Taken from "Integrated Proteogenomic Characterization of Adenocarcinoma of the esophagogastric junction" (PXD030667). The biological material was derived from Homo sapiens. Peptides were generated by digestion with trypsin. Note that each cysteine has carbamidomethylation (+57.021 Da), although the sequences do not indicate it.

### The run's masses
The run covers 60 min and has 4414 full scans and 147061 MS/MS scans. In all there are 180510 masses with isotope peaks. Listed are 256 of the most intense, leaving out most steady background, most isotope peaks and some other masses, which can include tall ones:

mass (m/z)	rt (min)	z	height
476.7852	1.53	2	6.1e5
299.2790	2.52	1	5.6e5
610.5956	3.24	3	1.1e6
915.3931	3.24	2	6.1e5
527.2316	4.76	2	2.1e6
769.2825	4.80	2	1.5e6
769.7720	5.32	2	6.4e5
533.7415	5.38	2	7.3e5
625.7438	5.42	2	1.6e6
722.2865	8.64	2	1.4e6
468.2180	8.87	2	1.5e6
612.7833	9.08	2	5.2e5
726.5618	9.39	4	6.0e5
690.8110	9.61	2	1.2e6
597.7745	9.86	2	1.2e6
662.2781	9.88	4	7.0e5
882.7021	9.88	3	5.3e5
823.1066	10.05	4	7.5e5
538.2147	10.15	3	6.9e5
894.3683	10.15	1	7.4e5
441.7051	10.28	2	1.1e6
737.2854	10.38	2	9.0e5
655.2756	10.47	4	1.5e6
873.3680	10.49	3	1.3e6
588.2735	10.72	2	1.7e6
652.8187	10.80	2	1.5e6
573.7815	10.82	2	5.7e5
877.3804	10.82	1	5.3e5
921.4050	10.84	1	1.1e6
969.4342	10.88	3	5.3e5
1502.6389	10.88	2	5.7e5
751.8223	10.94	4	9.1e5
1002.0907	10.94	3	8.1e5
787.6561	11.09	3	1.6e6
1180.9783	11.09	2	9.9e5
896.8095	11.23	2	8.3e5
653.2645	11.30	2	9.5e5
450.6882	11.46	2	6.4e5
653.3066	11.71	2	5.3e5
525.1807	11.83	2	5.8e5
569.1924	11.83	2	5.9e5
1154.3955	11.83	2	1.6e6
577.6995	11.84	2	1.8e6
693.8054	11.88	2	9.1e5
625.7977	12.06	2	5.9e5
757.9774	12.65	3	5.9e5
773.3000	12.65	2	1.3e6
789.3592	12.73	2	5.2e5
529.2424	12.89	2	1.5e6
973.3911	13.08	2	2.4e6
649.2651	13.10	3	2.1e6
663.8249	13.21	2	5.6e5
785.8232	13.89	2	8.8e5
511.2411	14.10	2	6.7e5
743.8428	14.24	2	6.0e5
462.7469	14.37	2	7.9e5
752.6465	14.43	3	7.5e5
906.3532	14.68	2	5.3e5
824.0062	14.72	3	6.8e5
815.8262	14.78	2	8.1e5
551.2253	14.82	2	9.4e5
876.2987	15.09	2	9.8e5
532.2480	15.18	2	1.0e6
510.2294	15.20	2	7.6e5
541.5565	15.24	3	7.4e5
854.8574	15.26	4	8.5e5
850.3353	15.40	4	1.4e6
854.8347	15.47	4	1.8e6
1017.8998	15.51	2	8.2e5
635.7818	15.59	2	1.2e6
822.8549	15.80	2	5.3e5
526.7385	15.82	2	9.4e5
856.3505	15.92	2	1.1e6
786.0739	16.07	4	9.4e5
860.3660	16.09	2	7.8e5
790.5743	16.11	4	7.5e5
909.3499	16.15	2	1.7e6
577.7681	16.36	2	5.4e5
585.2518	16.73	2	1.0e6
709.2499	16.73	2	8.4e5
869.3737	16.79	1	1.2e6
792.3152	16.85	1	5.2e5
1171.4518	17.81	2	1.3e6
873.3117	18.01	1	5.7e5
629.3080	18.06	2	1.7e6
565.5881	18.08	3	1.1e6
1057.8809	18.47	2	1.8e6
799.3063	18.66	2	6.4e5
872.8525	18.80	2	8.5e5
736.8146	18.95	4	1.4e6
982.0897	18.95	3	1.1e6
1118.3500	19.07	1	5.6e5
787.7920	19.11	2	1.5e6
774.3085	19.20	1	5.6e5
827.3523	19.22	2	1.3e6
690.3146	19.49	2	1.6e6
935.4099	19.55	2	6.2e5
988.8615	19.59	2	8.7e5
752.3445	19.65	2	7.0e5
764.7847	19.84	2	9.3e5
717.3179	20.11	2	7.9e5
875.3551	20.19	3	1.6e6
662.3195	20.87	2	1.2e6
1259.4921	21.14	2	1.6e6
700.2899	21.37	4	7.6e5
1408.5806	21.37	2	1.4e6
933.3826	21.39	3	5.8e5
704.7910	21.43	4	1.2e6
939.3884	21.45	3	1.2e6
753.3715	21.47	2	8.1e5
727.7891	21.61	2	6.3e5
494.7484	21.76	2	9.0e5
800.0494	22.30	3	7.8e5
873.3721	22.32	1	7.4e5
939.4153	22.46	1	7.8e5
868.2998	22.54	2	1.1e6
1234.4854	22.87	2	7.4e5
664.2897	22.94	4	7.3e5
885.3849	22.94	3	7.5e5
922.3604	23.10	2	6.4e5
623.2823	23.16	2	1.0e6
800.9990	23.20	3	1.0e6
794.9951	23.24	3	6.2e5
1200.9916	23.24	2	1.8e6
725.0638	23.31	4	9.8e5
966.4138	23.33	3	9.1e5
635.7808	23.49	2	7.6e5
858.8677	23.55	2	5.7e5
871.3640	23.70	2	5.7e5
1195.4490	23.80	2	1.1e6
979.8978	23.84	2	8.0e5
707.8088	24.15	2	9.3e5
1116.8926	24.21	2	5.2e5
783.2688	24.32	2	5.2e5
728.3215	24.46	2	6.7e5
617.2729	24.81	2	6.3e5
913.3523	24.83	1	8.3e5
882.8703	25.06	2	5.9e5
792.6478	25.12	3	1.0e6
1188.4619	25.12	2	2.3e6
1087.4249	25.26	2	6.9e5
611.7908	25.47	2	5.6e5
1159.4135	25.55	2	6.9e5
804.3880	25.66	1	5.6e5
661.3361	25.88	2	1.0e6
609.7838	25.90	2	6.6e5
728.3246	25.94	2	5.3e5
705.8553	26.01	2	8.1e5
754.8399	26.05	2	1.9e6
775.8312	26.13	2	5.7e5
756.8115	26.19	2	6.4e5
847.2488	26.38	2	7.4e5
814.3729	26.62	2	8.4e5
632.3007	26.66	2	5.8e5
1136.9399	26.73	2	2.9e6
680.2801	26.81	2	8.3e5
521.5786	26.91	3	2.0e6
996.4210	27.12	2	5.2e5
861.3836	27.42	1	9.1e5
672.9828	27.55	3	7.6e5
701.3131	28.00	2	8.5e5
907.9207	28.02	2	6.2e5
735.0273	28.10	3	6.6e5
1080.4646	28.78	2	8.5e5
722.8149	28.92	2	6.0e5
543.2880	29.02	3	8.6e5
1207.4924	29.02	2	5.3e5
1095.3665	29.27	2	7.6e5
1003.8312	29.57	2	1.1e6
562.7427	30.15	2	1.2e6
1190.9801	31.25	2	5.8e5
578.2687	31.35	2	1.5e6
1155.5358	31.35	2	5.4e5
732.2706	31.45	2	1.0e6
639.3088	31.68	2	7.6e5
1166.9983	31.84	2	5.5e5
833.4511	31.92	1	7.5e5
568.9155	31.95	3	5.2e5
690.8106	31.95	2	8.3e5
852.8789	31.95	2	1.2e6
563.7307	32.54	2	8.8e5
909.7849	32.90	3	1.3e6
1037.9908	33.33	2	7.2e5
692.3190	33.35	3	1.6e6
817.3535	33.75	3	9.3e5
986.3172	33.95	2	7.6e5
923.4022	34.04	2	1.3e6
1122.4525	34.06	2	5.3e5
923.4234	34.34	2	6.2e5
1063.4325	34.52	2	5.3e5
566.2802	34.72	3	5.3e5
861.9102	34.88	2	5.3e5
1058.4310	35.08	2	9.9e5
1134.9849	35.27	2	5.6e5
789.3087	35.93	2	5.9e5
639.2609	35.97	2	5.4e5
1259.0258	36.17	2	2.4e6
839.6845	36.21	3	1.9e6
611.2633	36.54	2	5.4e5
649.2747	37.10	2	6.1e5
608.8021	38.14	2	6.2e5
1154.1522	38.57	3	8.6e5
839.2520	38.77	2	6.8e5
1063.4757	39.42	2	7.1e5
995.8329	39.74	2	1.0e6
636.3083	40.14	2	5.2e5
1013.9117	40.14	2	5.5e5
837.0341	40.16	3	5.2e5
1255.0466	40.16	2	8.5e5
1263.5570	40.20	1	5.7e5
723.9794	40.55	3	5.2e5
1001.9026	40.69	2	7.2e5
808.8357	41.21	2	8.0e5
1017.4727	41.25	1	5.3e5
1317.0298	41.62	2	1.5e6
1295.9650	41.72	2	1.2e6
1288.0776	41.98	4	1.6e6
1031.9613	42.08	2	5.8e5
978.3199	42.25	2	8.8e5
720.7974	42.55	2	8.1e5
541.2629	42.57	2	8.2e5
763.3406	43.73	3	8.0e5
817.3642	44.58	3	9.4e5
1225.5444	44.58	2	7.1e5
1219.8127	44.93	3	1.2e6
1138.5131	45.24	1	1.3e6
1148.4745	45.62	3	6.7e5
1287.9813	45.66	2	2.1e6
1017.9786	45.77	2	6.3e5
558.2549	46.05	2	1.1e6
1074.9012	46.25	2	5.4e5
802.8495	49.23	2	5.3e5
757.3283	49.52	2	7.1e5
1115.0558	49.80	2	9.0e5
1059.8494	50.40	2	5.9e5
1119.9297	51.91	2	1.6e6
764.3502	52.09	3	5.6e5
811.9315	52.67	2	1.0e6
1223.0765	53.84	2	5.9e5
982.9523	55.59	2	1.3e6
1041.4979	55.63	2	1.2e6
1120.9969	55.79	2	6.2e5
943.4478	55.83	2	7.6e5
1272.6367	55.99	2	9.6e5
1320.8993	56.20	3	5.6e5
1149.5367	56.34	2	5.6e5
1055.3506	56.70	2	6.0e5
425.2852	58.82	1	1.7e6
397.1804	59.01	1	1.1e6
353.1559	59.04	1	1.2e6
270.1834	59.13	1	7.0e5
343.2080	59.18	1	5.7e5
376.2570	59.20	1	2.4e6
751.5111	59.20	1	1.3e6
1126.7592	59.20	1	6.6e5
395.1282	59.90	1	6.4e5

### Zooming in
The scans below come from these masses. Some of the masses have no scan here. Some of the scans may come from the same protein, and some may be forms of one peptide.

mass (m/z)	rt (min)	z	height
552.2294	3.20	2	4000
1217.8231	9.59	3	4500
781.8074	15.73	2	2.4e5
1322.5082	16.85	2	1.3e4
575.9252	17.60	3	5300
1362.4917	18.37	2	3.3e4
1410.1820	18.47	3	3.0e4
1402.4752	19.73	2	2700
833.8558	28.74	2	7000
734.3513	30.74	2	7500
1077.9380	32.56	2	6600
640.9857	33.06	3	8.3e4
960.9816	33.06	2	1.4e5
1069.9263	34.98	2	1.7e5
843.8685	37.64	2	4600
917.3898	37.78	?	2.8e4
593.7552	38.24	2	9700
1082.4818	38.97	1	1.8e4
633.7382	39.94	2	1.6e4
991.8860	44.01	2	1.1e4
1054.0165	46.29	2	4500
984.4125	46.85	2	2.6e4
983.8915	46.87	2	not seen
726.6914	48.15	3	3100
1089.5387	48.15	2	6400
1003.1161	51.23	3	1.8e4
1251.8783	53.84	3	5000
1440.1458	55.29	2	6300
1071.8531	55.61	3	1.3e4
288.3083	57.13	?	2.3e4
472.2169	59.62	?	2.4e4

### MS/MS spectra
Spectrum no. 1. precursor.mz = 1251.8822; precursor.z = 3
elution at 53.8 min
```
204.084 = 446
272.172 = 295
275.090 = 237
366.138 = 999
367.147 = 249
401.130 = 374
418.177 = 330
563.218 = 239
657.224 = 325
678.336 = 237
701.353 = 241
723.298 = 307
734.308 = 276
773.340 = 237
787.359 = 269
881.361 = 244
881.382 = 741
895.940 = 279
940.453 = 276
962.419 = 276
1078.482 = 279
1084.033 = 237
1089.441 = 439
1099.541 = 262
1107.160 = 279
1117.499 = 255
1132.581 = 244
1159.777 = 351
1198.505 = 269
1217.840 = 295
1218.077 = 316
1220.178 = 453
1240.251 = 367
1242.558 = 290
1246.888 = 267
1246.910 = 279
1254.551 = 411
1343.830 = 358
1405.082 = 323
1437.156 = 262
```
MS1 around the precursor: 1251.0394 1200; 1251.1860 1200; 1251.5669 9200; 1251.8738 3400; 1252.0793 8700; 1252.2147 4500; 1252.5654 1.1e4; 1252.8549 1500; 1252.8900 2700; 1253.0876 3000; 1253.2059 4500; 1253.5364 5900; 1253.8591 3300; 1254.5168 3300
Peak assignments: none
Call: unknown

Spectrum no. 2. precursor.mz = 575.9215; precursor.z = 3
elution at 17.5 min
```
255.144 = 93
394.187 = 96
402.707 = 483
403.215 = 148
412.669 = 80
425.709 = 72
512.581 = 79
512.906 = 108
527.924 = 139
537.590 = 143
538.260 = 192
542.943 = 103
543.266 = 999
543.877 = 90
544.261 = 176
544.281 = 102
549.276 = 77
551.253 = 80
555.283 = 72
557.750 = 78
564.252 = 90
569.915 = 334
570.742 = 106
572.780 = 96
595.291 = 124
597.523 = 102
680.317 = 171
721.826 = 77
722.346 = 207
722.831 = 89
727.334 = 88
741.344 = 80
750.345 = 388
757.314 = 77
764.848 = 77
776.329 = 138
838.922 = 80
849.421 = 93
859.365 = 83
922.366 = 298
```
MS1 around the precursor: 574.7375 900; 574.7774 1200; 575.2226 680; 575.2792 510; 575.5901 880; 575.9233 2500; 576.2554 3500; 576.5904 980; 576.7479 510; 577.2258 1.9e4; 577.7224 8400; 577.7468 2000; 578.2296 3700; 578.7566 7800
Peak assignments: y6^2 (402.707), y9^2 (572.780), y12^2 (680.317), b9 (922.366), b14^2 (776.329), y6-17^2 (394.187), y9-17^2 (564.252), y13-98^2 (721.826), y14-98^2 (750.345), b14-98^2 (727.334), precursor-98^3 (543.266), precursor-18^3 (569.915)
Call: KGT[Phospho]GASQPDPNRFDR
Chance of being right: 85%
Protein: Transient receptor potential cation channel subfamily V member 2 (TRPV2, Q9Y5S1)

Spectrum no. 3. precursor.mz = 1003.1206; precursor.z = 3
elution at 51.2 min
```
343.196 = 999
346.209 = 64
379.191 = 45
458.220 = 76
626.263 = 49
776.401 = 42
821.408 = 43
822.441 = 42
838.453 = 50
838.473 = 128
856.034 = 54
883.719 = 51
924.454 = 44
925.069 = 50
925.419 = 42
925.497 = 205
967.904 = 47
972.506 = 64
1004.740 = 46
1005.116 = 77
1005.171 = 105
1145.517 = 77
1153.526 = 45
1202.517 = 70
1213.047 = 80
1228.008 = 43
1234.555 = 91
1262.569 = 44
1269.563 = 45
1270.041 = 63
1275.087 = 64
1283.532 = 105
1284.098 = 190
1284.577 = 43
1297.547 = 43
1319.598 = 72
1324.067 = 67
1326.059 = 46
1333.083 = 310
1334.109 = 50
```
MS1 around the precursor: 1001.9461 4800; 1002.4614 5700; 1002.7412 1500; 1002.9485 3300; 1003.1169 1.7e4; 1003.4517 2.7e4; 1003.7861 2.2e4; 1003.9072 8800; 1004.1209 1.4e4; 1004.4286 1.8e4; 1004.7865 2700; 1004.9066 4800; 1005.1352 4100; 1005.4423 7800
Peak assignments: y3 (343.196), b4 (458.220), b8 (838.473), b9 (925.497), b23^2 (1283.532), b24^2 (1333.083), b23-98^2 (1234.555), b24-98^2 (1284.098), b24-18^2 (1324.067)
Call: TLENPVLASPPKEDEDGAS[Phospho]EENYVPVQ
Chance of being right: 50%
Alternative assignments: TLENPVLASPPKEDEDGASEENY[Phospho]VPVQ, 5%
These differ only in where the modification sits.
Protein: Transient receptor potential cation channel subfamily V member 2 (TRPV2, Q9Y5S1), if the peptide is right

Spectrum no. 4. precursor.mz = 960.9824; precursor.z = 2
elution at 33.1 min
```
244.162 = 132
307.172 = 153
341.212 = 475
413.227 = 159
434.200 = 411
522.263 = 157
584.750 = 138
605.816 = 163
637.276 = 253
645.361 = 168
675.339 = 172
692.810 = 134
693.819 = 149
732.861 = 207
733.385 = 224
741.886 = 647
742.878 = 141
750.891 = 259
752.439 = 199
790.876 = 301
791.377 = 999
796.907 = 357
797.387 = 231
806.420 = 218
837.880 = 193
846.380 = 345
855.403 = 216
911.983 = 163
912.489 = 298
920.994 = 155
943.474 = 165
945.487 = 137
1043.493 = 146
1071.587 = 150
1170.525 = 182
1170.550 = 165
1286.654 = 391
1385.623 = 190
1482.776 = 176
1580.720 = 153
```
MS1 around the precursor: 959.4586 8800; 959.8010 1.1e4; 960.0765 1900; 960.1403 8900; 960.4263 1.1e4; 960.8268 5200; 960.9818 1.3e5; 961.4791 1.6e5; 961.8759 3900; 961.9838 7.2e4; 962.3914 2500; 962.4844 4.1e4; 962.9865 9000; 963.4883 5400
Peak assignments: none
Call: no confident match

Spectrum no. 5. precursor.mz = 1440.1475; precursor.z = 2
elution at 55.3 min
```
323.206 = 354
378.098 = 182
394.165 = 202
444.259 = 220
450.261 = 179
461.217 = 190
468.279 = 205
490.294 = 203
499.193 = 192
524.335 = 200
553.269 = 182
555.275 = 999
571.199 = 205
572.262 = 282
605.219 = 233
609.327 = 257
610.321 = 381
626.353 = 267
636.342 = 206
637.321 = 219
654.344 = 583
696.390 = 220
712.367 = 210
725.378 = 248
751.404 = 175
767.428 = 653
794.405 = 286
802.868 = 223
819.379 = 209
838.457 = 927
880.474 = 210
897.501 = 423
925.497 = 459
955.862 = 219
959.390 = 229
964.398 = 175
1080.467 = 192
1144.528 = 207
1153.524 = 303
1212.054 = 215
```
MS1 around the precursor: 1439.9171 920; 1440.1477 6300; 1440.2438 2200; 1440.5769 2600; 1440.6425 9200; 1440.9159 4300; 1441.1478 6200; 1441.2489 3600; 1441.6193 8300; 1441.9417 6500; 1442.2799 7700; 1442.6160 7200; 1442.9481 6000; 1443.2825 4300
Peak assignments: b5 (555.275), b6 (654.344), b7 (767.428), b8 (838.457), b9 (925.497), b20^2 (1080.467), b6-17 (637.321), a6 (626.353), a9 (897.501), PPK internal (323.206), PVLAS internal (468.279)
Call: TLENPVLASPPKEDEDGAS[Phospho]EENYVPV
Chance of being right: 50%
Alternative assignments: TLENPVLAS[Phospho]PPKEDEDGASEENYVPV, 5%
These differ only in where the modification sits.
Protein: Transient receptor potential cation channel subfamily V member 2 (TRPV2, Q9Y5S1), if the peptide is right

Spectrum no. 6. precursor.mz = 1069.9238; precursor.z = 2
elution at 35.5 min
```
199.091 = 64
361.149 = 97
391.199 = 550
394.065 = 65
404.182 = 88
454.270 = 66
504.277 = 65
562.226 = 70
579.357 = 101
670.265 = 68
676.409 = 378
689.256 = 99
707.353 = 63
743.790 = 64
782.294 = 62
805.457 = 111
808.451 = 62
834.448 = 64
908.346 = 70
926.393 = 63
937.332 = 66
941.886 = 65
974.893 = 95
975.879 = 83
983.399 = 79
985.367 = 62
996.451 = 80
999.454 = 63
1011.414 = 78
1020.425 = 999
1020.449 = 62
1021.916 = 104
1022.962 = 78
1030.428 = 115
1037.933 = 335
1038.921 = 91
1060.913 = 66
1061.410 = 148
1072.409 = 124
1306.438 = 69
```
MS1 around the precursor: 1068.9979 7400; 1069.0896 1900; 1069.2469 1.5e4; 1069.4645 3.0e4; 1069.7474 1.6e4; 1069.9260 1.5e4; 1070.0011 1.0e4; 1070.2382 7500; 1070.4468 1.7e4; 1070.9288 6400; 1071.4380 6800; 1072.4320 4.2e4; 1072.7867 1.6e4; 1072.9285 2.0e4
Peak assignments: y3 (391.199), y4 (504.277), b10 (1306.438), precursor-64^2 (1037.933), precursor-18^2 (1060.913), precursor-17^2 (1061.410)
Call: RMDS[Phospho]EDVYDDVETIPM[Oxidation]K
Chance of being right: 40%
Alternative assignments: RMDSEDVY[Phospho]DDVETIPM[Oxidation]K, 20%
These differ only in where the modification sits.
Protein: Prominin-1 (PROM1, O43490), if the peptide is right

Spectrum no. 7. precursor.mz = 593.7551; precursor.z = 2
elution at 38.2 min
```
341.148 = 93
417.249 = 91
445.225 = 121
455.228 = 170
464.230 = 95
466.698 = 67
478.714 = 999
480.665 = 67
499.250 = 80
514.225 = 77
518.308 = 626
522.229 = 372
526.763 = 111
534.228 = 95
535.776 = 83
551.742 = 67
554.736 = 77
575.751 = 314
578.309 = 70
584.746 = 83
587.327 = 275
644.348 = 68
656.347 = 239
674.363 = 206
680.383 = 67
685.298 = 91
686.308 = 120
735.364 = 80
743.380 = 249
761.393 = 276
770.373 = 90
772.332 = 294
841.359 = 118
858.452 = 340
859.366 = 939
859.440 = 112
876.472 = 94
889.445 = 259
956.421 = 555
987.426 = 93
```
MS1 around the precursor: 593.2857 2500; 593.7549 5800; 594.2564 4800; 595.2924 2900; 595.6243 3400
Peak assignments: y4 (518.308), y5 (685.298), y6 (772.332), y7 (859.366), y8 (956.421), y8^2 (478.714), y9^2 (522.229), y5-98 (587.327), y6-98 (674.363), y7-98 (761.393), y7-18 (841.359), y8-98 (858.452), precursor-18^2 (584.746)
Call: [Acetyl]-TSPSSS[Phospho]PVFR
Chance of being right: 99%
Protein: Transient receptor potential cation channel subfamily V member 2 (TRPV2, Q9Y5S1)

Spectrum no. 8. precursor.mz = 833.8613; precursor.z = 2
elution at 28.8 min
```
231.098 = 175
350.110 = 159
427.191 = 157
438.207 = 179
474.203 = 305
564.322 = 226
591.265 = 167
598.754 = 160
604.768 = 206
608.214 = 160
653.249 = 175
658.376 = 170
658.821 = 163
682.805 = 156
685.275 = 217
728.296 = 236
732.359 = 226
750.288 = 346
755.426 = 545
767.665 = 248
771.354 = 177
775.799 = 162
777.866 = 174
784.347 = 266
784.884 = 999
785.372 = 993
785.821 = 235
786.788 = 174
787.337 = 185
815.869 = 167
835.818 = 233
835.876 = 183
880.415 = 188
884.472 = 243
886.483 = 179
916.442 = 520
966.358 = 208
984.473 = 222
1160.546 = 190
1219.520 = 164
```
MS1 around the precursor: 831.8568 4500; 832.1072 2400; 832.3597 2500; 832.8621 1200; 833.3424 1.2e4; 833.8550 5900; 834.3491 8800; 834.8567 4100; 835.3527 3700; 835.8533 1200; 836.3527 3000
Peak assignments: y6 (658.376), y7 (755.426), y8 (884.472), b5-98 (427.191), b7-98 (685.275), precursor-98^2 (784.884)
Call: S[Phospho]ASQAEEEPSVEPVK
Chance of being right: 65%
Alternative assignments: SAS[Phospho]QAEEEPSVEPVK, 25%
These differ only in where the modification sits.
Protein: Voltage-dependent L-type calcium channel subunit beta-2 (CACNB2, Q08289)

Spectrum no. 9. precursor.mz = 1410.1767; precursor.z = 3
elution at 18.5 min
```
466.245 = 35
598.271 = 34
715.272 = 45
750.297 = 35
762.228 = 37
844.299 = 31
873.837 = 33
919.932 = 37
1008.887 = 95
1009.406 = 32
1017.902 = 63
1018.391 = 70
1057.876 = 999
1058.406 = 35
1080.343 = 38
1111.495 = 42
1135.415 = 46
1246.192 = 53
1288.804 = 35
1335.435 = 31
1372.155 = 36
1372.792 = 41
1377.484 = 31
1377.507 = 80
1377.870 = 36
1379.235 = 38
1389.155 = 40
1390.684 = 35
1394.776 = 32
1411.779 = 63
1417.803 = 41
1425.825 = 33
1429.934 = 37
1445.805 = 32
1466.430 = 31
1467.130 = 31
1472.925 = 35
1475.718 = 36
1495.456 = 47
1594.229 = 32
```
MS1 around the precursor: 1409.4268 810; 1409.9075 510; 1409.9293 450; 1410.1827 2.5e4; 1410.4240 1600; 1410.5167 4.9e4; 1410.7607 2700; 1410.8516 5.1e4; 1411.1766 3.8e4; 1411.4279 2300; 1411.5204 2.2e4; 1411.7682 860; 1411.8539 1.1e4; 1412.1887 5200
Peak assignments: y17^2 (1008.887), b19^2 (1135.415)
Call: S[Phospho]DEVNCSCHSQGLVECRNGQCIPSTFQCDGDEDCK
Chance of being right: 15%
Alternative assignments: SDEVNCSCHSQGLVECRNGQCIPS[Phospho]TFQCDGDEDCK, 10%; SDEVNCSCHS[Phospho]QGLVECRNGQCIPSTFQCDGDEDCK, 10%; SDEVNCS[Phospho]CHSQGLVECRNGQCIPSTFQCDGDEDCK, 10%
These differ only in where the modification sits.
Protein: Atrial natriuretic peptide-converting enzyme (CORIN, Q9Y5Q5), if the peptide is right

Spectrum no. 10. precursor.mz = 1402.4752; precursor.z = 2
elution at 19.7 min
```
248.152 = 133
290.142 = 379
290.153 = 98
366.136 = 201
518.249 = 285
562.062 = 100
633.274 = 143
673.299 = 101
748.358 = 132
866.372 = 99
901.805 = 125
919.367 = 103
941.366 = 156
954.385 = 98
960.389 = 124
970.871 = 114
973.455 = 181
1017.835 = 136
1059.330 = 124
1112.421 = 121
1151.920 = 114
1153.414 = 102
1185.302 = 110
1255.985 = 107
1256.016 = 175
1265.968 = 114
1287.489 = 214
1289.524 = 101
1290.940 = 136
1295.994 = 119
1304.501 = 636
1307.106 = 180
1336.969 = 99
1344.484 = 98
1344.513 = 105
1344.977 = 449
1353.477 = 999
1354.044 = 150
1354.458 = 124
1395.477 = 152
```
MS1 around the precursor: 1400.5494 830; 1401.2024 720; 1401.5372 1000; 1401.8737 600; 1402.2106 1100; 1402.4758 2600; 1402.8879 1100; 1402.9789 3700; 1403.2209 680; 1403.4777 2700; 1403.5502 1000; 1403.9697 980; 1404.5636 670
Peak assignments: y2 (290.142), y4 (518.249), y5 (633.274), y10 (1353.477), y8-98 (973.455)
Call: EGEAAGGDHETES[Phospho]TS[Phospho]DKET[Phospho]DIDDR
Chance of being right: 15%
Alternative assignments: EGEAAGGDHET[Phospho]ES[Phospho]TSDKET[Phospho]DIDDR, 10%; EGEAAGGDHETES[Phospho]T[Phospho]SDKET[Phospho]DIDDR, 10%; EGEAAGGDHET[Phospho]ESTS[Phospho]DKET[Phospho]DIDDR, 10%
These differ only in where the modification sits.
Protein: Phosphatidate cytidylyltransferase 1 (CDS1, Q92903), if the peptide is right

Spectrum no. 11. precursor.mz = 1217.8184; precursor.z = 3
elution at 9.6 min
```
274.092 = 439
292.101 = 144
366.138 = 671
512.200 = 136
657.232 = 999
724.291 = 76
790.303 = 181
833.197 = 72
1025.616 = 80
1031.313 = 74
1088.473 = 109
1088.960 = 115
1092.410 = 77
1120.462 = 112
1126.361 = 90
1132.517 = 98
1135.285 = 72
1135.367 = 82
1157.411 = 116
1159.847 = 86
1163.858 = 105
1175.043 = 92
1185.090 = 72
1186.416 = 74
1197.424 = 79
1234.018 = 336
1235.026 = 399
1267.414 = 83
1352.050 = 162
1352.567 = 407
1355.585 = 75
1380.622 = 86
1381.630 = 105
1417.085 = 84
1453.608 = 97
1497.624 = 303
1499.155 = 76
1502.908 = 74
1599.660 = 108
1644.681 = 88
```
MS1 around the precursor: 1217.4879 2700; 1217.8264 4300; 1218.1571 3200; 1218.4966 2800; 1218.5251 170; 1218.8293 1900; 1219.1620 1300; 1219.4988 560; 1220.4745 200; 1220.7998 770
Peak assignments: none
Call: no peptide assigned

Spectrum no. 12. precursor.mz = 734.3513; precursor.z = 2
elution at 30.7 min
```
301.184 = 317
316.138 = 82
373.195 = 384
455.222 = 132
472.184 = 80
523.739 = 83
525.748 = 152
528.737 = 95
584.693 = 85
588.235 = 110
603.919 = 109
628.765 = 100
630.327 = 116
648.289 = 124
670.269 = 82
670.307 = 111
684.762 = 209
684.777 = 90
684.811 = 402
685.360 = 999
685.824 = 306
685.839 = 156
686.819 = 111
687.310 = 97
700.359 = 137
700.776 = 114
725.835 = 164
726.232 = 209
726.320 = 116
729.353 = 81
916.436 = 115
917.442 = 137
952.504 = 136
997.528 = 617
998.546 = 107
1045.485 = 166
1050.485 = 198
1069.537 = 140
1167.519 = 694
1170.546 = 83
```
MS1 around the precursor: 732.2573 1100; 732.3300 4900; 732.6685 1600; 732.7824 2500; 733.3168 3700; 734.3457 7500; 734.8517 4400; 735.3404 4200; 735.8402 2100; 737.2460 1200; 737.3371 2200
Peak assignments: y3 (301.184), y10 (997.528), b10 (1167.519), b3-98 (373.195), b10-98 (1069.537), precursor-98^2 (685.360), precursor-17^2 (725.835)
Call: RFS[Phospho]PPSSSLQPGK
Chance of being right: 60%
Protein: Runt-related transcription factor 2 (RUNX2, Q13950), if the peptide is right

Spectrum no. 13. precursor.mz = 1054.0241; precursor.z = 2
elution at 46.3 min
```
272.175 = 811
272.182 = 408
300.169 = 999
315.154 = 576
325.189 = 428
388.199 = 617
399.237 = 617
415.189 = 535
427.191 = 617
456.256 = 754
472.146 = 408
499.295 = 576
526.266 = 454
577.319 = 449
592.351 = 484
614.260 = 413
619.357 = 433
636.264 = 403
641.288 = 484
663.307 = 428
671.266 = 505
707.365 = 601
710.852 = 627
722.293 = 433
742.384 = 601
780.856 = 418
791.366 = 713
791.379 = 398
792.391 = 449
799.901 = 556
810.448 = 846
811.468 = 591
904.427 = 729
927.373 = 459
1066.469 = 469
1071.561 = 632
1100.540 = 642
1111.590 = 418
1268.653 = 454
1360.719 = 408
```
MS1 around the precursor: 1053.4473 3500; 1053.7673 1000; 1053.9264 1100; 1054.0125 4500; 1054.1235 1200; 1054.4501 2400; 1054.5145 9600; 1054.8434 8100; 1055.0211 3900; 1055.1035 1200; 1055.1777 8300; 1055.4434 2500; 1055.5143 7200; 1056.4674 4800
Peak assignments: y6 (636.264), y7 (792.391), y17^2 (904.427), b2 (300.169), b3 (399.237), b7 (810.448), y10-98 (1071.561), a2 (272.175)
Call: WIVQPVSGAVYDRPGAS[Phospho]PK
Chance of being right: 35%
Protein: Nuclear pore complex protein Nup160 (NUP160, Q12769), if the peptide is right

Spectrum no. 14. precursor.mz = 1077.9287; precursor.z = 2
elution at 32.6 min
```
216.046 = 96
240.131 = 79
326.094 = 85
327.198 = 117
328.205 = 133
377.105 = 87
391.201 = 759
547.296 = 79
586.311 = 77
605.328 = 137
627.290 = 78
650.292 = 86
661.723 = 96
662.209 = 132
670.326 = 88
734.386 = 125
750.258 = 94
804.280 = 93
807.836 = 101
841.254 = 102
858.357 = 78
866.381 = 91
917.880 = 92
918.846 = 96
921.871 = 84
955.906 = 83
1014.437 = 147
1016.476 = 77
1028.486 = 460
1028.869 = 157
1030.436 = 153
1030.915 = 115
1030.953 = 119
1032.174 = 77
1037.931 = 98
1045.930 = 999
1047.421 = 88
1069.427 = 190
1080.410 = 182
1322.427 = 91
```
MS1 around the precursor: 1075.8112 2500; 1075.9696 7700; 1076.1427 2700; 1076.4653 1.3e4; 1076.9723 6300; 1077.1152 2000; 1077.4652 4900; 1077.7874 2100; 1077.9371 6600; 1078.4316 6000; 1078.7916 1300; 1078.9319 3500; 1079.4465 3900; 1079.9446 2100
Peak assignments: y3 (391.201), y5 (605.328), y6 (734.386), b10 (1322.427), b10^2 (661.723), b16-98^2 (955.906), precursor-17^2 (1069.427)
Call: RM[Oxidation]DS[Phospho]EDVYDDVETIPM[Oxidation]K
Chance of being right: 60%
Alternative assignments: RM[Oxidation]DSEDVY[Phospho]DDVETIPM[Oxidation]K, 30%
These differ only in where the modification sits.
Protein: Prominin-1 (PROM1, O43490)

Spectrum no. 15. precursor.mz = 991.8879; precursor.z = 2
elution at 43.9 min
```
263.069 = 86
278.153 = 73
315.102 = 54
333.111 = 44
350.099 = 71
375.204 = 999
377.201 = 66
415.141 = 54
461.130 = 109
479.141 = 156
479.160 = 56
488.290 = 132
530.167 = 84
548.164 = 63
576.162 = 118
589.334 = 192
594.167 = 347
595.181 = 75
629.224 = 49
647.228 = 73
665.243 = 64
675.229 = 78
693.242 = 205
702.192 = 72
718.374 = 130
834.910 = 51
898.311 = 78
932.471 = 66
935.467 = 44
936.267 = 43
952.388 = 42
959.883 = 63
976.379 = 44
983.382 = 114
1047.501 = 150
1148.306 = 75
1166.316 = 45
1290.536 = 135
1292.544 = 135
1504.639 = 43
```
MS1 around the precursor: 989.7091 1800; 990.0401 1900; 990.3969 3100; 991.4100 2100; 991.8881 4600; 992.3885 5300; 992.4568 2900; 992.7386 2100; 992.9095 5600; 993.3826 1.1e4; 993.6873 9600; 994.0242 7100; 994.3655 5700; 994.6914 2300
Peak assignments: y2 (278.153), y3 (375.204), y4 (488.290), y5 (589.334), y6 (718.374), y8 (932.471), y9 (1047.501), y10 (1290.536), y12 (1504.639), b2 (263.069), b3 (350.099), b4 (479.141), b5 (594.167), b6 (693.242), b7 (936.267), b9 (1166.316), b4-64 (415.141), b4-18 (461.130), b5-64 (530.167), b5-18 (576.162), b6-18 (675.229), b9-18 (1148.306), a6 (665.243), precursor-64^2 (959.883), precursor-17^2 (983.382)
Call: M[Oxidation]DSEDVY[Phospho]DDVETIPMK
Chance of being right: 99%
Protein: Prominin-1 (PROM1, O43490)

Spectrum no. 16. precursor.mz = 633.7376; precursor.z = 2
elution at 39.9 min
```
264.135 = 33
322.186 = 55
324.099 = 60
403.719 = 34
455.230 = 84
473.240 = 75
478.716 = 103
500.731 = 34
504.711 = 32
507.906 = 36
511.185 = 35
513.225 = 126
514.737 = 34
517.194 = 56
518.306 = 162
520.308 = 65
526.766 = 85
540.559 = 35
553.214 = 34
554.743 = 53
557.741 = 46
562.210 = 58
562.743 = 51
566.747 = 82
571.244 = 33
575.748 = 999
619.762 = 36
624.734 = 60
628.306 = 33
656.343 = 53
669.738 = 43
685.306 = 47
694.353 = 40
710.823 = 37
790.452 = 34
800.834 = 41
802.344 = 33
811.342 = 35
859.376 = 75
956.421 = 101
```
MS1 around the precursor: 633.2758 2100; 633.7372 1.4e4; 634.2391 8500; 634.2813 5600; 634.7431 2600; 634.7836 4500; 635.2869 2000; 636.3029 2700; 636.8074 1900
Compared with scan 7, the neutral mass is about 79.97 Da heavier. The peaks in common include that scan's y4, y5, y7, y8 and y8^2. Shifted by that mass, divided by the ion's charge: scan 7's y9^2 to 562.210.
Peak assignments: y2 (322.186), y4 (518.306), y5 (685.306), y7 (859.376), y8 (956.421), y8^2 (478.716), y9^2 (562.210), y9-98^2 (513.225), y9-18^2 (553.214), precursor-18^2 (624.734)
Call: [Acetyl]-TS[Phospho]PSSS[Phospho]PVFR
Chance of being right: 95%
Protein: Transient receptor potential cation channel subfamily V member 2 (TRPV2, Q9Y5S1)

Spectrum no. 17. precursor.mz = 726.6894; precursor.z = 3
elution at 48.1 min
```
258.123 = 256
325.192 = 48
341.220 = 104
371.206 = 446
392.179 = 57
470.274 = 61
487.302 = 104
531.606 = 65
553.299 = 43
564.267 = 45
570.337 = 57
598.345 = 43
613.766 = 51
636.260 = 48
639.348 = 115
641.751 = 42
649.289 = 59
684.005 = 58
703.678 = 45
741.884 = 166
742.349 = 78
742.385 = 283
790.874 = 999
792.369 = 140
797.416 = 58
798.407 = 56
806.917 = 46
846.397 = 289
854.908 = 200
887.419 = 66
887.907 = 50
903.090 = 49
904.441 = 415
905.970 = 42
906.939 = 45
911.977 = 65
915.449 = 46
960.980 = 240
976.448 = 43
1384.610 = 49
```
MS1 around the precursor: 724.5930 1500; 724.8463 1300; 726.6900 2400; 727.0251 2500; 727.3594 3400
Peak assignments: y7 (792.369), y12^2 (649.289), y13 (1384.610), y14^2 (742.349), y15^2 (790.874), y16^2 (854.908), y17^2 (904.441), y18^2 (960.980), b2 (258.123), b3 (371.206), b4 (470.274), b5 (598.345), y15-98^2 (741.884), y16-17^2 (846.397), y18-98^2 (911.977), a5 (570.337), IVQ internal (341.220), y15-98^2 isotope (742.385)
Call: AWIVQPVSGAVYDRPGAS[Phospho]PK
Chance of being right: 90%
Protein: Nuclear pore complex protein Nup160 (NUP160, Q12769)

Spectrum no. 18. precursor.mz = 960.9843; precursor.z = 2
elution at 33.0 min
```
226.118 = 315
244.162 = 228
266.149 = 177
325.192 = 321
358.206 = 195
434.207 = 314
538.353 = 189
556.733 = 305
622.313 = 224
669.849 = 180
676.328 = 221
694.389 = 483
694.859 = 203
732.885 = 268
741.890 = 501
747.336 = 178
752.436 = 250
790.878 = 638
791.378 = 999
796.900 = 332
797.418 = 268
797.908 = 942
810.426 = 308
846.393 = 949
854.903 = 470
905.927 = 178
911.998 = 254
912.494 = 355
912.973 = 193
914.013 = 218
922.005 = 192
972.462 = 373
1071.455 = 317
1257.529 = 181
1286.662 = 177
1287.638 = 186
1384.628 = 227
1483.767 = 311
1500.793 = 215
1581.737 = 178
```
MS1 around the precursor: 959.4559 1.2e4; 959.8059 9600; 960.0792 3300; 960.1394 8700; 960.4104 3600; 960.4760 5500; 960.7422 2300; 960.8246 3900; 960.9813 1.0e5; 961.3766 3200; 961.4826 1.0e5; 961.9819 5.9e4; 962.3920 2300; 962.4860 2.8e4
Against scan 17, this peptide measures about 257.09 Da lighter. Shared peaks include scan 17's y13, y15^2 and y16^2.
Peak assignments: y2 (244.162), y13 (1384.628), y15^2 (790.878), y16^2 (854.903), b8 (752.436), y7-98 (694.389), y13-98 (1286.662), y15-98^2 (741.890), y16-17^2 (846.393), precursor-98^2 (911.998), PGA internal (226.118), y15^2 isotope (791.378), precursor-98^2 isotope (912.494)
Call: IVQPVSGAVYDRPGAS[Phospho]PK
Chance of being right: 55%
Protein: Nuclear pore complex protein Nup160 (NUP160, Q12769), if the peptide is right

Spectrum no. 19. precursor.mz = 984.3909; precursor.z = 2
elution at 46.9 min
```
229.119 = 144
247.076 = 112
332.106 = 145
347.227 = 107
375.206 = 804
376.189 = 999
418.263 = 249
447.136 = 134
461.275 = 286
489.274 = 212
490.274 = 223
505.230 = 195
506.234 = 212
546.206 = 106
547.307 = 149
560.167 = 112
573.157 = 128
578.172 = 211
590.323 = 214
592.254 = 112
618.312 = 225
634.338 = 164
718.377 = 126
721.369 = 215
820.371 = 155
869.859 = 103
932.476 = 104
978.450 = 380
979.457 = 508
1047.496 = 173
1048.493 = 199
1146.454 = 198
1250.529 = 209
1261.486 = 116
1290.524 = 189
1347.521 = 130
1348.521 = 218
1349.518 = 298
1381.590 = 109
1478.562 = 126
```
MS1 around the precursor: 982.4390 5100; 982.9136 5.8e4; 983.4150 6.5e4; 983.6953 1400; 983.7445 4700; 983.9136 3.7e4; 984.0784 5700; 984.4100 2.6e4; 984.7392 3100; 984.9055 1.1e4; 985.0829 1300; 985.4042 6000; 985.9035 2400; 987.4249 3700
Peak assignments: y3 (375.206), y6 (718.377), y8 (932.476), y9 (1047.496), y10 (1290.524), b2 (247.076), b5 (578.172), b5-18 (560.167), DSE internal (332.106), DSED internal (447.136), DVY[Phospho]D internal (573.157), y9 isotope (1048.493)
Call: MDSEDVY[Phospho]DDVETIPMK at M+1
Chance of being right: 90%
Protein: Prominin-1 (PROM1, O43490)

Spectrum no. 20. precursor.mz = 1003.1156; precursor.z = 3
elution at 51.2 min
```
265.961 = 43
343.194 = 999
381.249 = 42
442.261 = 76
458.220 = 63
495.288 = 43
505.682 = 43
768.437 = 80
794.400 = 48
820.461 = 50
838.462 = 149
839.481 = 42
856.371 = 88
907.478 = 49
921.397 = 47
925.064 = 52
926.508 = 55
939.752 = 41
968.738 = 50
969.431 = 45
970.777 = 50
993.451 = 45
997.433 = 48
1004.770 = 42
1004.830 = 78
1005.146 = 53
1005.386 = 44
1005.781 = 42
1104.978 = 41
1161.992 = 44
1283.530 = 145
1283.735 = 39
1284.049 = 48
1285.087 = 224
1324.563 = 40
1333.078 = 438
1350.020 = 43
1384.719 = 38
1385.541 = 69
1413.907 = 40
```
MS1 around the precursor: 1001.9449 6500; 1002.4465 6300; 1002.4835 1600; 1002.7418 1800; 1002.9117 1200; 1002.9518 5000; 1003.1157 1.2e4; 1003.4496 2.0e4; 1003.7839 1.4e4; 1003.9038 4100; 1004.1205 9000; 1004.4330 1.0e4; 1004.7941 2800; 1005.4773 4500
Peak assignments: y3 (343.194), y4 (442.261), y26^3 (969.431), b4 (458.220), b8 (838.462), b23^2 (1283.530), b24^2 (1333.078), b8-18 (820.461), b9-98 (907.478), b24-17^2 (1324.563), precursor-17^3 (997.433), PVLA internal (381.249)
Call: TLENPVLAS[Phospho]PPKEDEDGASEENYVPVQ
Chance of being right: 35%
Alternative assignments: TLENPVLASPPKEDEDGASEENY[Phospho]VPVQ, 15%; TLENPVLASPPKEDEDGAS[Phospho]EENYVPVQ, 10%
These differ only in where the modification sits.
Protein: Transient receptor potential cation channel subfamily V member 2 (TRPV2, Q9Y5S1), if the peptide is right

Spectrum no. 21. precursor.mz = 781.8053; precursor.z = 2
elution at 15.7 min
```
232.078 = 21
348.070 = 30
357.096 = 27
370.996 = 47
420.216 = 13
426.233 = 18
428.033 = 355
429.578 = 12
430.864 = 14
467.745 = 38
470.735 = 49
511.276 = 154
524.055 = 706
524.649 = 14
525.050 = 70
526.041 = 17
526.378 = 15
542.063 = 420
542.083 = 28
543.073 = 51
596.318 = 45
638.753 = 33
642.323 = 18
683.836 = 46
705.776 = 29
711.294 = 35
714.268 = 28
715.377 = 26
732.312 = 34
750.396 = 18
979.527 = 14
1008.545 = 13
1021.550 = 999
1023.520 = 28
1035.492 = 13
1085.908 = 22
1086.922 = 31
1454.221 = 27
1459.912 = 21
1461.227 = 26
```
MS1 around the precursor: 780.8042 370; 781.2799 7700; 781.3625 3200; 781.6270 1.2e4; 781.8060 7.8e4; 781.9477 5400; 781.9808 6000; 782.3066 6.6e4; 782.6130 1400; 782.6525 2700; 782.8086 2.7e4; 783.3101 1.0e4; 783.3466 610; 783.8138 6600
Peak assignments: none
Call: unidentified

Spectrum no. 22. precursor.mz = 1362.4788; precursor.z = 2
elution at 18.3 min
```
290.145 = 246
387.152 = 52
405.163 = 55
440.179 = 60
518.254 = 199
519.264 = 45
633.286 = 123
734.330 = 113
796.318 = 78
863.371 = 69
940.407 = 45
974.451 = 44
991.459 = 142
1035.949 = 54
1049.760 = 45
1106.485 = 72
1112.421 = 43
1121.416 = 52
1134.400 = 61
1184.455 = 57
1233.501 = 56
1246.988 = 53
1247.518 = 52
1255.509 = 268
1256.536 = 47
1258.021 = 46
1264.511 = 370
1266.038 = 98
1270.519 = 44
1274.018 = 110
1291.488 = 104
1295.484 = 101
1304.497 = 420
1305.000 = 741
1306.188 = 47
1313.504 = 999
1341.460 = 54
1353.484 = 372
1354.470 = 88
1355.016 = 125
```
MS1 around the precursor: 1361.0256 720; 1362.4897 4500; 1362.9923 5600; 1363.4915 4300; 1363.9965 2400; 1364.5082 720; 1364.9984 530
Peak assignments: y2 (290.145), y4 (518.254), y5 (633.286), y6 (734.330), y7 (863.371), y8 (991.459), y9 (1106.485), b4 (387.152), y8-17 (974.451), b5-18 (440.179), precursor-98^2 (1313.504), precursor-18^2 (1353.484)
Call: EGEAAGGDHETES[Phospho]TS[Phospho]DKETDIDDR
Chance of being right: 30%
Alternative assignments: EGEAAGGDHET[Phospho]ESTS[Phospho]DKETDIDDR, 15%; EGEAAGGDHET[Phospho]ES[Phospho]TSDKETDIDDR, 15%; EGEAAGGDHETES[Phospho]T[Phospho]SDKETDIDDR, 10%
These differ only in where the modification sits.
Protein: Phosphatidate cytidylyltransferase 1 (CDS1, Q92903), if the peptide is right

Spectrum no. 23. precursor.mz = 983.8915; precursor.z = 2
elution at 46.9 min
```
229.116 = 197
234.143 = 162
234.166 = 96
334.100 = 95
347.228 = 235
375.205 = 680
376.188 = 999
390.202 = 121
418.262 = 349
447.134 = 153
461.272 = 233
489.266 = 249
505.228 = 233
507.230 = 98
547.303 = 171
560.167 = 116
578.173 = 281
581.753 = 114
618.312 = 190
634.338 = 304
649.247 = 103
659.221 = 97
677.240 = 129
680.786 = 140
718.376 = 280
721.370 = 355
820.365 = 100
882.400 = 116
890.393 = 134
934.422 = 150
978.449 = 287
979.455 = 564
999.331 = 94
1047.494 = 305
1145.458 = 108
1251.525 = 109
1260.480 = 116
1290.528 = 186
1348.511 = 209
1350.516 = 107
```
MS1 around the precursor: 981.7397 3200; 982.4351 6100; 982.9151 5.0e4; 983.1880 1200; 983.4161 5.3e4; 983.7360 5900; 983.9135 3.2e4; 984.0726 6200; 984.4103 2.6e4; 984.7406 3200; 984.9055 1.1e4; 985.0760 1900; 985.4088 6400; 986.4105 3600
Against scan 15, the neutral mass is about 15.99 Da lighter. Shared peaks include scan 15's y3, y6, y9 and y10. Moved by the same mass: that scan's b3 to 334.100, b5 to 578.173, b6 to 677.240.
Peak assignments: y3 (375.205), y6 (718.376), y9 (1047.494), y10 (1290.528), b3 (334.100), b5 (578.173), b6 (677.240), b5-18 (560.167), b6-18 (659.221), a6 (649.247), DSED internal (447.134)
Call: MDSEDVY[Phospho]DDVETIPMK
Chance of being right: 90%
Protein: Prominin-1 (PROM1, O43490)

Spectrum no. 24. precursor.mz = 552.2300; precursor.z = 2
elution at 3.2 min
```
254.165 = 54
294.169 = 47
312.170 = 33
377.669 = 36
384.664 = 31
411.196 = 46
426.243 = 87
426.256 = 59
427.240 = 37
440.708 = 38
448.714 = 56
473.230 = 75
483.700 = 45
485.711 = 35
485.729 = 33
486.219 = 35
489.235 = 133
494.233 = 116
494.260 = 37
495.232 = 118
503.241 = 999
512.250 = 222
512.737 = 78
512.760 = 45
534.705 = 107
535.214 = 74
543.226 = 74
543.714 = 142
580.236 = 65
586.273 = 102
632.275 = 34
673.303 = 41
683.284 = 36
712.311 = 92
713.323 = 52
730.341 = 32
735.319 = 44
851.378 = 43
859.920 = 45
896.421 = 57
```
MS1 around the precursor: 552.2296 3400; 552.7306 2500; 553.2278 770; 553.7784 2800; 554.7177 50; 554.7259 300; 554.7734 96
Peak assignments: y4 (426.243), y5 (586.273), y8^2 (483.700), b2 (294.169), y3-17 (312.170), y7-98 (712.311), b5-98 (580.236), precursor-98^2 (503.241), precursor-18^2 (543.226), precursor-17^2 (543.714)
Call: HRGS[Phospho]CPGPR
Chance of being right: 98%
Protein: Phosphatidate cytidylyltransferase 1 (CDS1, Q92903)

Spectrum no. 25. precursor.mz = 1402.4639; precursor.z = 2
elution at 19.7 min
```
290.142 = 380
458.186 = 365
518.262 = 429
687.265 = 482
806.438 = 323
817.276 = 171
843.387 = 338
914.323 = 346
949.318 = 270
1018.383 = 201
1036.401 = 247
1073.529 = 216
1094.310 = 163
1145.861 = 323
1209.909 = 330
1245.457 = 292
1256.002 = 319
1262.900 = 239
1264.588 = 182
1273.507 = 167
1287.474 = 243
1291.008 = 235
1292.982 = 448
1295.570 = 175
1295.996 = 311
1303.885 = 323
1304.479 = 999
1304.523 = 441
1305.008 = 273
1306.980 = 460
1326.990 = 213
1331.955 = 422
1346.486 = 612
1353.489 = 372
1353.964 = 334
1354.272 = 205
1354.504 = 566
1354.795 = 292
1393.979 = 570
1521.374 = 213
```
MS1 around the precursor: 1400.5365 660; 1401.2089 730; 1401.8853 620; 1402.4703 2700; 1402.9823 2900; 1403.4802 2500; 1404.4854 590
Peak assignments: y4 (518.262), y10 (1273.507), b8 (687.265), b11-98 (1036.401), precursor-17^2 (1393.979)
Call: EGEAAGGDHET[Phospho]ES[Phospho]TSDKET[Phospho]DIDDR
Chance of being right: 15%
Alternative assignments: EGEAAGGDHET[Phospho]ES[Phospho]TS[Phospho]DKETDIDDR, 10%; EGEAAGGDHETES[Phospho]TS[Phospho]DKET[Phospho]DIDDR, 10%; EGEAAGGDHETES[Phospho]T[Phospho]SDKET[Phospho]DIDDR, 10%
These differ only in where the modification sits.
Protein: Phosphatidate cytidylyltransferase 1 (CDS1, Q92903), if the peptide is right

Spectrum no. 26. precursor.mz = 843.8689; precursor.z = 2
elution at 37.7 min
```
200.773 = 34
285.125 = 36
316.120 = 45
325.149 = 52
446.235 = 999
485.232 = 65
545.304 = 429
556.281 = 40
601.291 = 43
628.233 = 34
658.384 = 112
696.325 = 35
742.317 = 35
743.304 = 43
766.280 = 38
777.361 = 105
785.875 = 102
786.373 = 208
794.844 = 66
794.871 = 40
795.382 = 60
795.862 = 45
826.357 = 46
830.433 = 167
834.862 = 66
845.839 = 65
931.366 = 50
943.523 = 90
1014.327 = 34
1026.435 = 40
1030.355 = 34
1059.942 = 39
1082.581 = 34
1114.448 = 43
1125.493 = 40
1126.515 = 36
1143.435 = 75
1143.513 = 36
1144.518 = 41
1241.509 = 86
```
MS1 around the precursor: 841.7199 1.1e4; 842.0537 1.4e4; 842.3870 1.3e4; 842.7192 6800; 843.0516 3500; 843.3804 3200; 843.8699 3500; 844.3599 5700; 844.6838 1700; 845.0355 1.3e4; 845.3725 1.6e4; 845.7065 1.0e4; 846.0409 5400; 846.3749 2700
Peak assignments: y4 (446.235), y5 (545.304), y6 (658.384), y8 (830.433), y9 (943.523), b4 (316.120), b13 (1241.509), b11-98 (931.366), b13-98 (1143.513), precursor-98^2 (794.871), precursor-18^2 (834.862), b13-98 isotope (1144.518)
Call: SGGNSS[Phospho]SSLGDIVPSSR
Chance of being right: 30%
Alternative assignments: SGGNS[Phospho]SSSLGDIVPSSR, 25%; SGGNSSS[Phospho]SLGDIVPSSR, 20%; SGGNSSSS[Phospho]LGDIVPSSR, 15%
These differ only in where the modification sits.
Protein: Voltage-dependent L-type calcium channel subunit beta-2 (CACNB2, Q08289)

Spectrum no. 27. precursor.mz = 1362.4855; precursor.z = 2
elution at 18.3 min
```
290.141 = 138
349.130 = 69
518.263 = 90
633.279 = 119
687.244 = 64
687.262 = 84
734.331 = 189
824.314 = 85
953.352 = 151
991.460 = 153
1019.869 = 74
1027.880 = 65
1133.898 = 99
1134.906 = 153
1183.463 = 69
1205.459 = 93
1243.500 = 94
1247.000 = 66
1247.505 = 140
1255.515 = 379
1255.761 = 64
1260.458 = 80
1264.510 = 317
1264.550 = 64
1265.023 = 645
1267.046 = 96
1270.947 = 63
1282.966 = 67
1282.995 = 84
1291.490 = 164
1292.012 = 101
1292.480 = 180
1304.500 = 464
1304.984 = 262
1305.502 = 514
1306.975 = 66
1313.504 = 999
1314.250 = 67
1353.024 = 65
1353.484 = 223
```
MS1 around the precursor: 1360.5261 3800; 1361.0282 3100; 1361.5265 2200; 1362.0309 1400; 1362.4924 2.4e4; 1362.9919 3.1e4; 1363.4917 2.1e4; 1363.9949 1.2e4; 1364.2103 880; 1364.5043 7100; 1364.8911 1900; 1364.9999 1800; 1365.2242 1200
Peak assignments: y2 (290.141), y4 (518.263), y5 (633.279), y6 (734.331), y8 (991.460), y19^2 (1133.898), b8 (687.262), b9 (824.314), b10 (953.352), b12 (1183.463), y17-98^2 (1027.880), y22-18^2 (1260.458), precursor-98^2 (1313.504), precursor-18^2 (1353.484)
Call: EGEAAGGDHETES[Phospho]TS[Phospho]DKETDIDDR
Chance of being right: 35%
Alternative assignments: EGEAAGGDHETES[Phospho]T[Phospho]SDKETDIDDR, 15%; EGEAAGGDHETEST[Phospho]S[Phospho]DKETDIDDR, 15%; EGEAAGGDHET[Phospho]ESTS[Phospho]DKETDIDDR, 10%
These differ only in where the modification sits.
Protein: Phosphatidate cytidylyltransferase 1 (CDS1, Q92903), if the peptide is right

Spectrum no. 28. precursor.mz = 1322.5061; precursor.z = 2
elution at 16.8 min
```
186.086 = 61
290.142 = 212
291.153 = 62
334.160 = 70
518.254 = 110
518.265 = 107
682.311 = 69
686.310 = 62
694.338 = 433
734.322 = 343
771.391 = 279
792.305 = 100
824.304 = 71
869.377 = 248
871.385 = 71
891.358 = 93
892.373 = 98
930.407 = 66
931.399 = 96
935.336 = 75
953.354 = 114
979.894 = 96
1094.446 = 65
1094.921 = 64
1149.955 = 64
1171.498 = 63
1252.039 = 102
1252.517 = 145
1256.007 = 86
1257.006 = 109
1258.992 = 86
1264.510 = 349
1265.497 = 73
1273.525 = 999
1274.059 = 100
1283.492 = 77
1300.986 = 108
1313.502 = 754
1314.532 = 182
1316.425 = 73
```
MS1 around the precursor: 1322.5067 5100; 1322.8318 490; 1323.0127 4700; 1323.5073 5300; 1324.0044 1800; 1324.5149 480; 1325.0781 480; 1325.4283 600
Peak assignments: y2 (290.142), y4 (518.254), y6 (734.322), b9 (824.304), b10 (953.354), b10-18 (935.336), precursor-98^2 (1273.525), precursor-18^2 (1313.502), AGG internal (186.086)
Call: EGEAAGGDHETESTS[Phospho]DKETDIDDR
Chance of being right: 40%
Alternative assignments: EGEAAGGDHETES[Phospho]TSDKETDIDDR, 25%; EGEAAGGDHET[Phospho]ESTSDKETDIDDR, 10%; EGEAAGGDHETEST[Phospho]SDKETDIDDR, 10%
These differ only in where the modification sits.
Protein: Phosphatidate cytidylyltransferase 1 (CDS1, Q92903)

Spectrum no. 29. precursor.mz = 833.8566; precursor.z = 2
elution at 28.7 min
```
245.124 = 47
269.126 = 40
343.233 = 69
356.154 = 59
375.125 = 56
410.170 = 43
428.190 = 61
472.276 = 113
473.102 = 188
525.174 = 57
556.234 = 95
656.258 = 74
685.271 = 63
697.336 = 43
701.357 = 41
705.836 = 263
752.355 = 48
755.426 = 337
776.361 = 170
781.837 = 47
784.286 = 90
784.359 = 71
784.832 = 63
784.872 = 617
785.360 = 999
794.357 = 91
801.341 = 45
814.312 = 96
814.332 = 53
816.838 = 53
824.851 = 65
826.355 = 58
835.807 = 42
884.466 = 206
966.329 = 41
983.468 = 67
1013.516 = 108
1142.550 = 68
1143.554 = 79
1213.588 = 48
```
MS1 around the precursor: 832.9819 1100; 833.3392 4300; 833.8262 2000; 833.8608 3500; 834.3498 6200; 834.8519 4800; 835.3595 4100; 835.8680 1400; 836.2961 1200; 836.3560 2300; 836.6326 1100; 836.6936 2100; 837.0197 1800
Peak assignments: y3 (343.233), y4 (472.276), y7 (755.426), y8 (884.466), y9 (1013.516), y10 (1142.550), y11 (1213.588), b5 (525.174), y13-98^2 (705.836), y14-17^2 (781.837), b4-98 (356.154), b6-98 (556.234), b7-98 (685.271), b8-98 (814.312), precursor-98^2 (784.872), precursor-18^2 (824.851), y10 isotope (1143.554)
Call: SAS[Phospho]QAEEEPSVEPVK
Chance of being right: 80%
Alternative assignments: S[Phospho]ASQAEEEPSVEPVK, 15%
These differ only in where the modification sits.
Protein: Voltage-dependent L-type calcium channel subunit beta-2 (CACNB2, Q08289)

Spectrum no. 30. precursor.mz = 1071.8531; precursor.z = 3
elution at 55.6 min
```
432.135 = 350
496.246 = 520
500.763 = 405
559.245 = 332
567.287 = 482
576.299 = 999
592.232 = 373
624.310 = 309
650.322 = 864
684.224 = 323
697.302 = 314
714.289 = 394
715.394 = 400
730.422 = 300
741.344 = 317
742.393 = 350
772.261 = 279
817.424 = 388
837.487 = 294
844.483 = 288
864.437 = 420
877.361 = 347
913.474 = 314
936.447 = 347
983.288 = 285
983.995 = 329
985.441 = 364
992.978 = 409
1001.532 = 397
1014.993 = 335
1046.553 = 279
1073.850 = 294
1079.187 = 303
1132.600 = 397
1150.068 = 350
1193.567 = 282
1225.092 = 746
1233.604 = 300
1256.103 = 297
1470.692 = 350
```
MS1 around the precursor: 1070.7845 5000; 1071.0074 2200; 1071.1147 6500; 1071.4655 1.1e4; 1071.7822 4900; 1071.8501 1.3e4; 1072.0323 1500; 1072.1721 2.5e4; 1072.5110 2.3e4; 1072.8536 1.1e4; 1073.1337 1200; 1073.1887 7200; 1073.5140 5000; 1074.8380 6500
Peak assignments: y6 (576.299), y24^2 (1225.092), b5 (496.246), b6 (567.287), b20^2 (985.441), y17-18^2 (864.437), b7-18 (650.322), b14-18^2 (697.302), b20-98^2 (936.447), b21-98^2 (992.978), b24-98^2 (1150.068)
Call: HSVTAATPPPS[Phospho]PTSGESGDLLSNLLQSPSSAK
Chance of being right: 30%
Alternative assignments: HSVTAAT[Phospho]PPPSPTSGESGDLLSNLLQSPSSAK, 25%
These differ only in where the modification sits.
Protein: Exportin-6 (XPO6, Q96QU8), if the peptide is right

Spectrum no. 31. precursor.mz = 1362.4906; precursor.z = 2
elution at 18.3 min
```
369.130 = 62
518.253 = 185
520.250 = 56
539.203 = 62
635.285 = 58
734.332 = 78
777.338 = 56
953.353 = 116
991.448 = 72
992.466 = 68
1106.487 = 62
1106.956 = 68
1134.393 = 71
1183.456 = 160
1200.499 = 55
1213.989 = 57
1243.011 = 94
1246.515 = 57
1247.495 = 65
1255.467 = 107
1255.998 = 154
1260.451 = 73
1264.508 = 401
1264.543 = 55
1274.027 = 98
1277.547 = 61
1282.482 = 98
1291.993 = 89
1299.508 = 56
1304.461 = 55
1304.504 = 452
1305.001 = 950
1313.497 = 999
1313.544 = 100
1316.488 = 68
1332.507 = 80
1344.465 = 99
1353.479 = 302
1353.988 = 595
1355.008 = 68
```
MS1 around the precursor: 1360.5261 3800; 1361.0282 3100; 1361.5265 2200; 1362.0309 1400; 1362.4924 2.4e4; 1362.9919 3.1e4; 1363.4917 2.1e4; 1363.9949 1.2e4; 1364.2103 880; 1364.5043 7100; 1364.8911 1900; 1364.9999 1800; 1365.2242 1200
Peak assignments: y4 (518.253), y6 (734.332), y9 (1106.487), b10 (953.353), y10-18 (1255.467), y22-18^2 (1260.451), precursor-98^2 (1313.497), precursor-18^2 (1353.479), precursor-18^2 isotope (1353.988)
Call: EGEAAGGDHETES[Phospho]TS[Phospho]DKETDIDDR
Chance of being right: 35%
Alternative assignments: EGEAAGGDHETEST[Phospho]S[Phospho]DKETDIDDR, 15%; EGEAAGGDHETES[Phospho]T[Phospho]SDKETDIDDR, 5%
These differ only in where the modification sits.
Protein: Phosphatidate cytidylyltransferase 1 (CDS1, Q92903), if the peptide is right

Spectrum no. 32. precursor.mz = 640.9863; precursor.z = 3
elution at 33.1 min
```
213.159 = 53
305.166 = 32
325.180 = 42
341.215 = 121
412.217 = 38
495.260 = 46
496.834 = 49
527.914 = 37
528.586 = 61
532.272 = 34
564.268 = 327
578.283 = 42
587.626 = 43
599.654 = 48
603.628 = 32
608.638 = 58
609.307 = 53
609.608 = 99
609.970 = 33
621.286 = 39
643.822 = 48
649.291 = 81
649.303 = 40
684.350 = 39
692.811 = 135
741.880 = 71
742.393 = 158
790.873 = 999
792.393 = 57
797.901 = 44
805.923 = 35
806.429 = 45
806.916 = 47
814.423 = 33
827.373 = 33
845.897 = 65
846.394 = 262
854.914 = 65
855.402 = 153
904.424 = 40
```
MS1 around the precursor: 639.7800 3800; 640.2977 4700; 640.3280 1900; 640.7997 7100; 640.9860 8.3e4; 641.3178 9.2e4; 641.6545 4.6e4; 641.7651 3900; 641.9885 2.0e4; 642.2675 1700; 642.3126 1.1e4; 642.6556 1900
Compared with scan 17, the neutral mass is about 257.11 Da lighter. The peaks in common include that scan's y12^2, y15^2, y16^2 and y17^2. Shifted by that mass: that scan's b4 to 213.159 (b2 here).
Peak assignments: y12^2 (649.303), y13^2 (692.811), y15^2 (790.873), y16^2 (854.914), y17^2 (904.424), b2 (213.159), b3 (341.215), y13-98^2 (643.822), y15-98^2 (741.880), y16-98^2 (805.923), y16-18^2 (845.897), y16-17^2 (846.394), QPVS internal (412.217), y16-98^2 isotope (806.429)
Call: IVQPVSGAVYDRPGAS[Phospho]PK
Chance of being right: 80%
Protein: Nuclear pore complex protein Nup160 (NUP160, Q12769), if the peptide is right

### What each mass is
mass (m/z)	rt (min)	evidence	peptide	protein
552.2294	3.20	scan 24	HRGS[Phospho]CPGPR	CDS1
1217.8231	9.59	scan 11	no label	-
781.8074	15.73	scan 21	no label	-
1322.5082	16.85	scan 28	EGEAAGGDHETESTS[Phospho]DKETDIDDR (site uncertain)	CDS1
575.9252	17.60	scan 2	KGT[Phospho]GASQPDPNRFDR	TRPV2
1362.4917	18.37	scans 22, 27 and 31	EGEAAGGDHETES[Phospho]TS[Phospho]DKETDIDDR (only a guess)	CDS1, if the peptide is right
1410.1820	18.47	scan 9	S[Phospho]DEVNCSCHSQGLVECRNGQCIPSTFQCDGDEDCK (only a guess)	CORIN, if the peptide is right
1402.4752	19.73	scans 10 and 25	EGEAAGGDHETES[Phospho]TS[Phospho]DKET[Phospho]DIDDR (only a guess)	CDS1, if the peptide is right
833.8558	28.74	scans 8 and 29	SAS[Phospho]QAEEEPSVEPVK (site uncertain)	CACNB2
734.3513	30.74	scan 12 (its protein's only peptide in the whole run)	RFS[Phospho]PPSSSLQPGK (uncertain)	RUNX2, if the peptide is right (rests on one peptide)
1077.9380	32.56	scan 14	RM[Oxidation]DS[Phospho]EDVYDDVETIPM[Oxidation]K (site uncertain)	PROM1
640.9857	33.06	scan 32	IVQPVSGAVYDRPGAS[Phospho]PK (uncertain)	NUP160, if the peptide is right
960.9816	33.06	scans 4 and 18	IVQPVSGAVYDRPGAS[Phospho]PK (uncertain)	NUP160, if the peptide is right
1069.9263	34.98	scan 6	RMDS[Phospho]EDVYDDVETIPM[Oxidation]K (only a guess)	PROM1, if the peptide is right
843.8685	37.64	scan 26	SGGNSS[Phospho]SSLGDIVPSSR (site uncertain)	CACNB2
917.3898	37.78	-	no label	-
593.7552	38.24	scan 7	[Acetyl]-TSPSSS[Phospho]PVFR	TRPV2
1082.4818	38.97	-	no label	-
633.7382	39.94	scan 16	[Acetyl]-TS[Phospho]PSSS[Phospho]PVFR	TRPV2
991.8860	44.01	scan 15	M[Oxidation]DSEDVY[Phospho]DDVETIPMK	PROM1
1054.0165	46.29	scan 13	WIVQPVSGAVYDRPGAS[Phospho]PK (only a guess)	NUP160, if the peptide is right
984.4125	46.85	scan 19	MDSEDVY[Phospho]DDVETIPMK at M+1	PROM1
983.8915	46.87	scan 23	MDSEDVY[Phospho]DDVETIPMK	PROM1
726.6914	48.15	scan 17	AWIVQPVSGAVYDRPGAS[Phospho]PK	NUP160
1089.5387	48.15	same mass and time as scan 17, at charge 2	AWIVQPVSGAVYDRPGAS[Phospho]PK	NUP160
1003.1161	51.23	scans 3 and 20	TLENPVLASPPKEDEDGAS[Phospho]EENYVPVQ (uncertain)	TRPV2, if the peptide is right
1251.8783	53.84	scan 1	no label	-
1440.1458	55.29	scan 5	TLENPVLASPPKEDEDGAS[Phospho]EENYVPV (only a guess)	TRPV2, if the peptide is right
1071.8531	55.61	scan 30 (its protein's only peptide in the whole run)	HSVTAATPPPS[Phospho]PTSGESGDLLSNLLQSPSSAK (only a guess)	XPO6, if the peptide is right (rests on one peptide)
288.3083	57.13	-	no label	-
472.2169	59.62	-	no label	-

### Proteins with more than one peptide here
- Scans 2, 7 and 16: 2 peptides of Transient receptor potential cation channel subfamily V member 2 (TRPV2, Q9Y5S1). These scans cover residues 2-11 and 62-76 of its 764 residues. Scans 3, 5 and 20 may belong here too.
- Scans 8, 26 and 29: 2 peptides of Voltage-dependent L-type calcium channel subunit beta-2 (CACNB2, Q08289). These scans cover residues 200-216 and 512-526 of its 660 residues.
- Scans 14, 15, 19 and 23: 2 peptides of Prominin-1 (PROM1, O43490). These scans cover residues 821-837 of its 865 residues. Scan 6 may belong here too.
- Scans 24 and 28: 2 peptides of Phosphatidate cytidylyltransferase 1 (CDS1, Q92903). These scans cover residues 6-14 and 23-46 of its 461 residues. Scans 10, 22, 25, 27 and 31 may belong here too.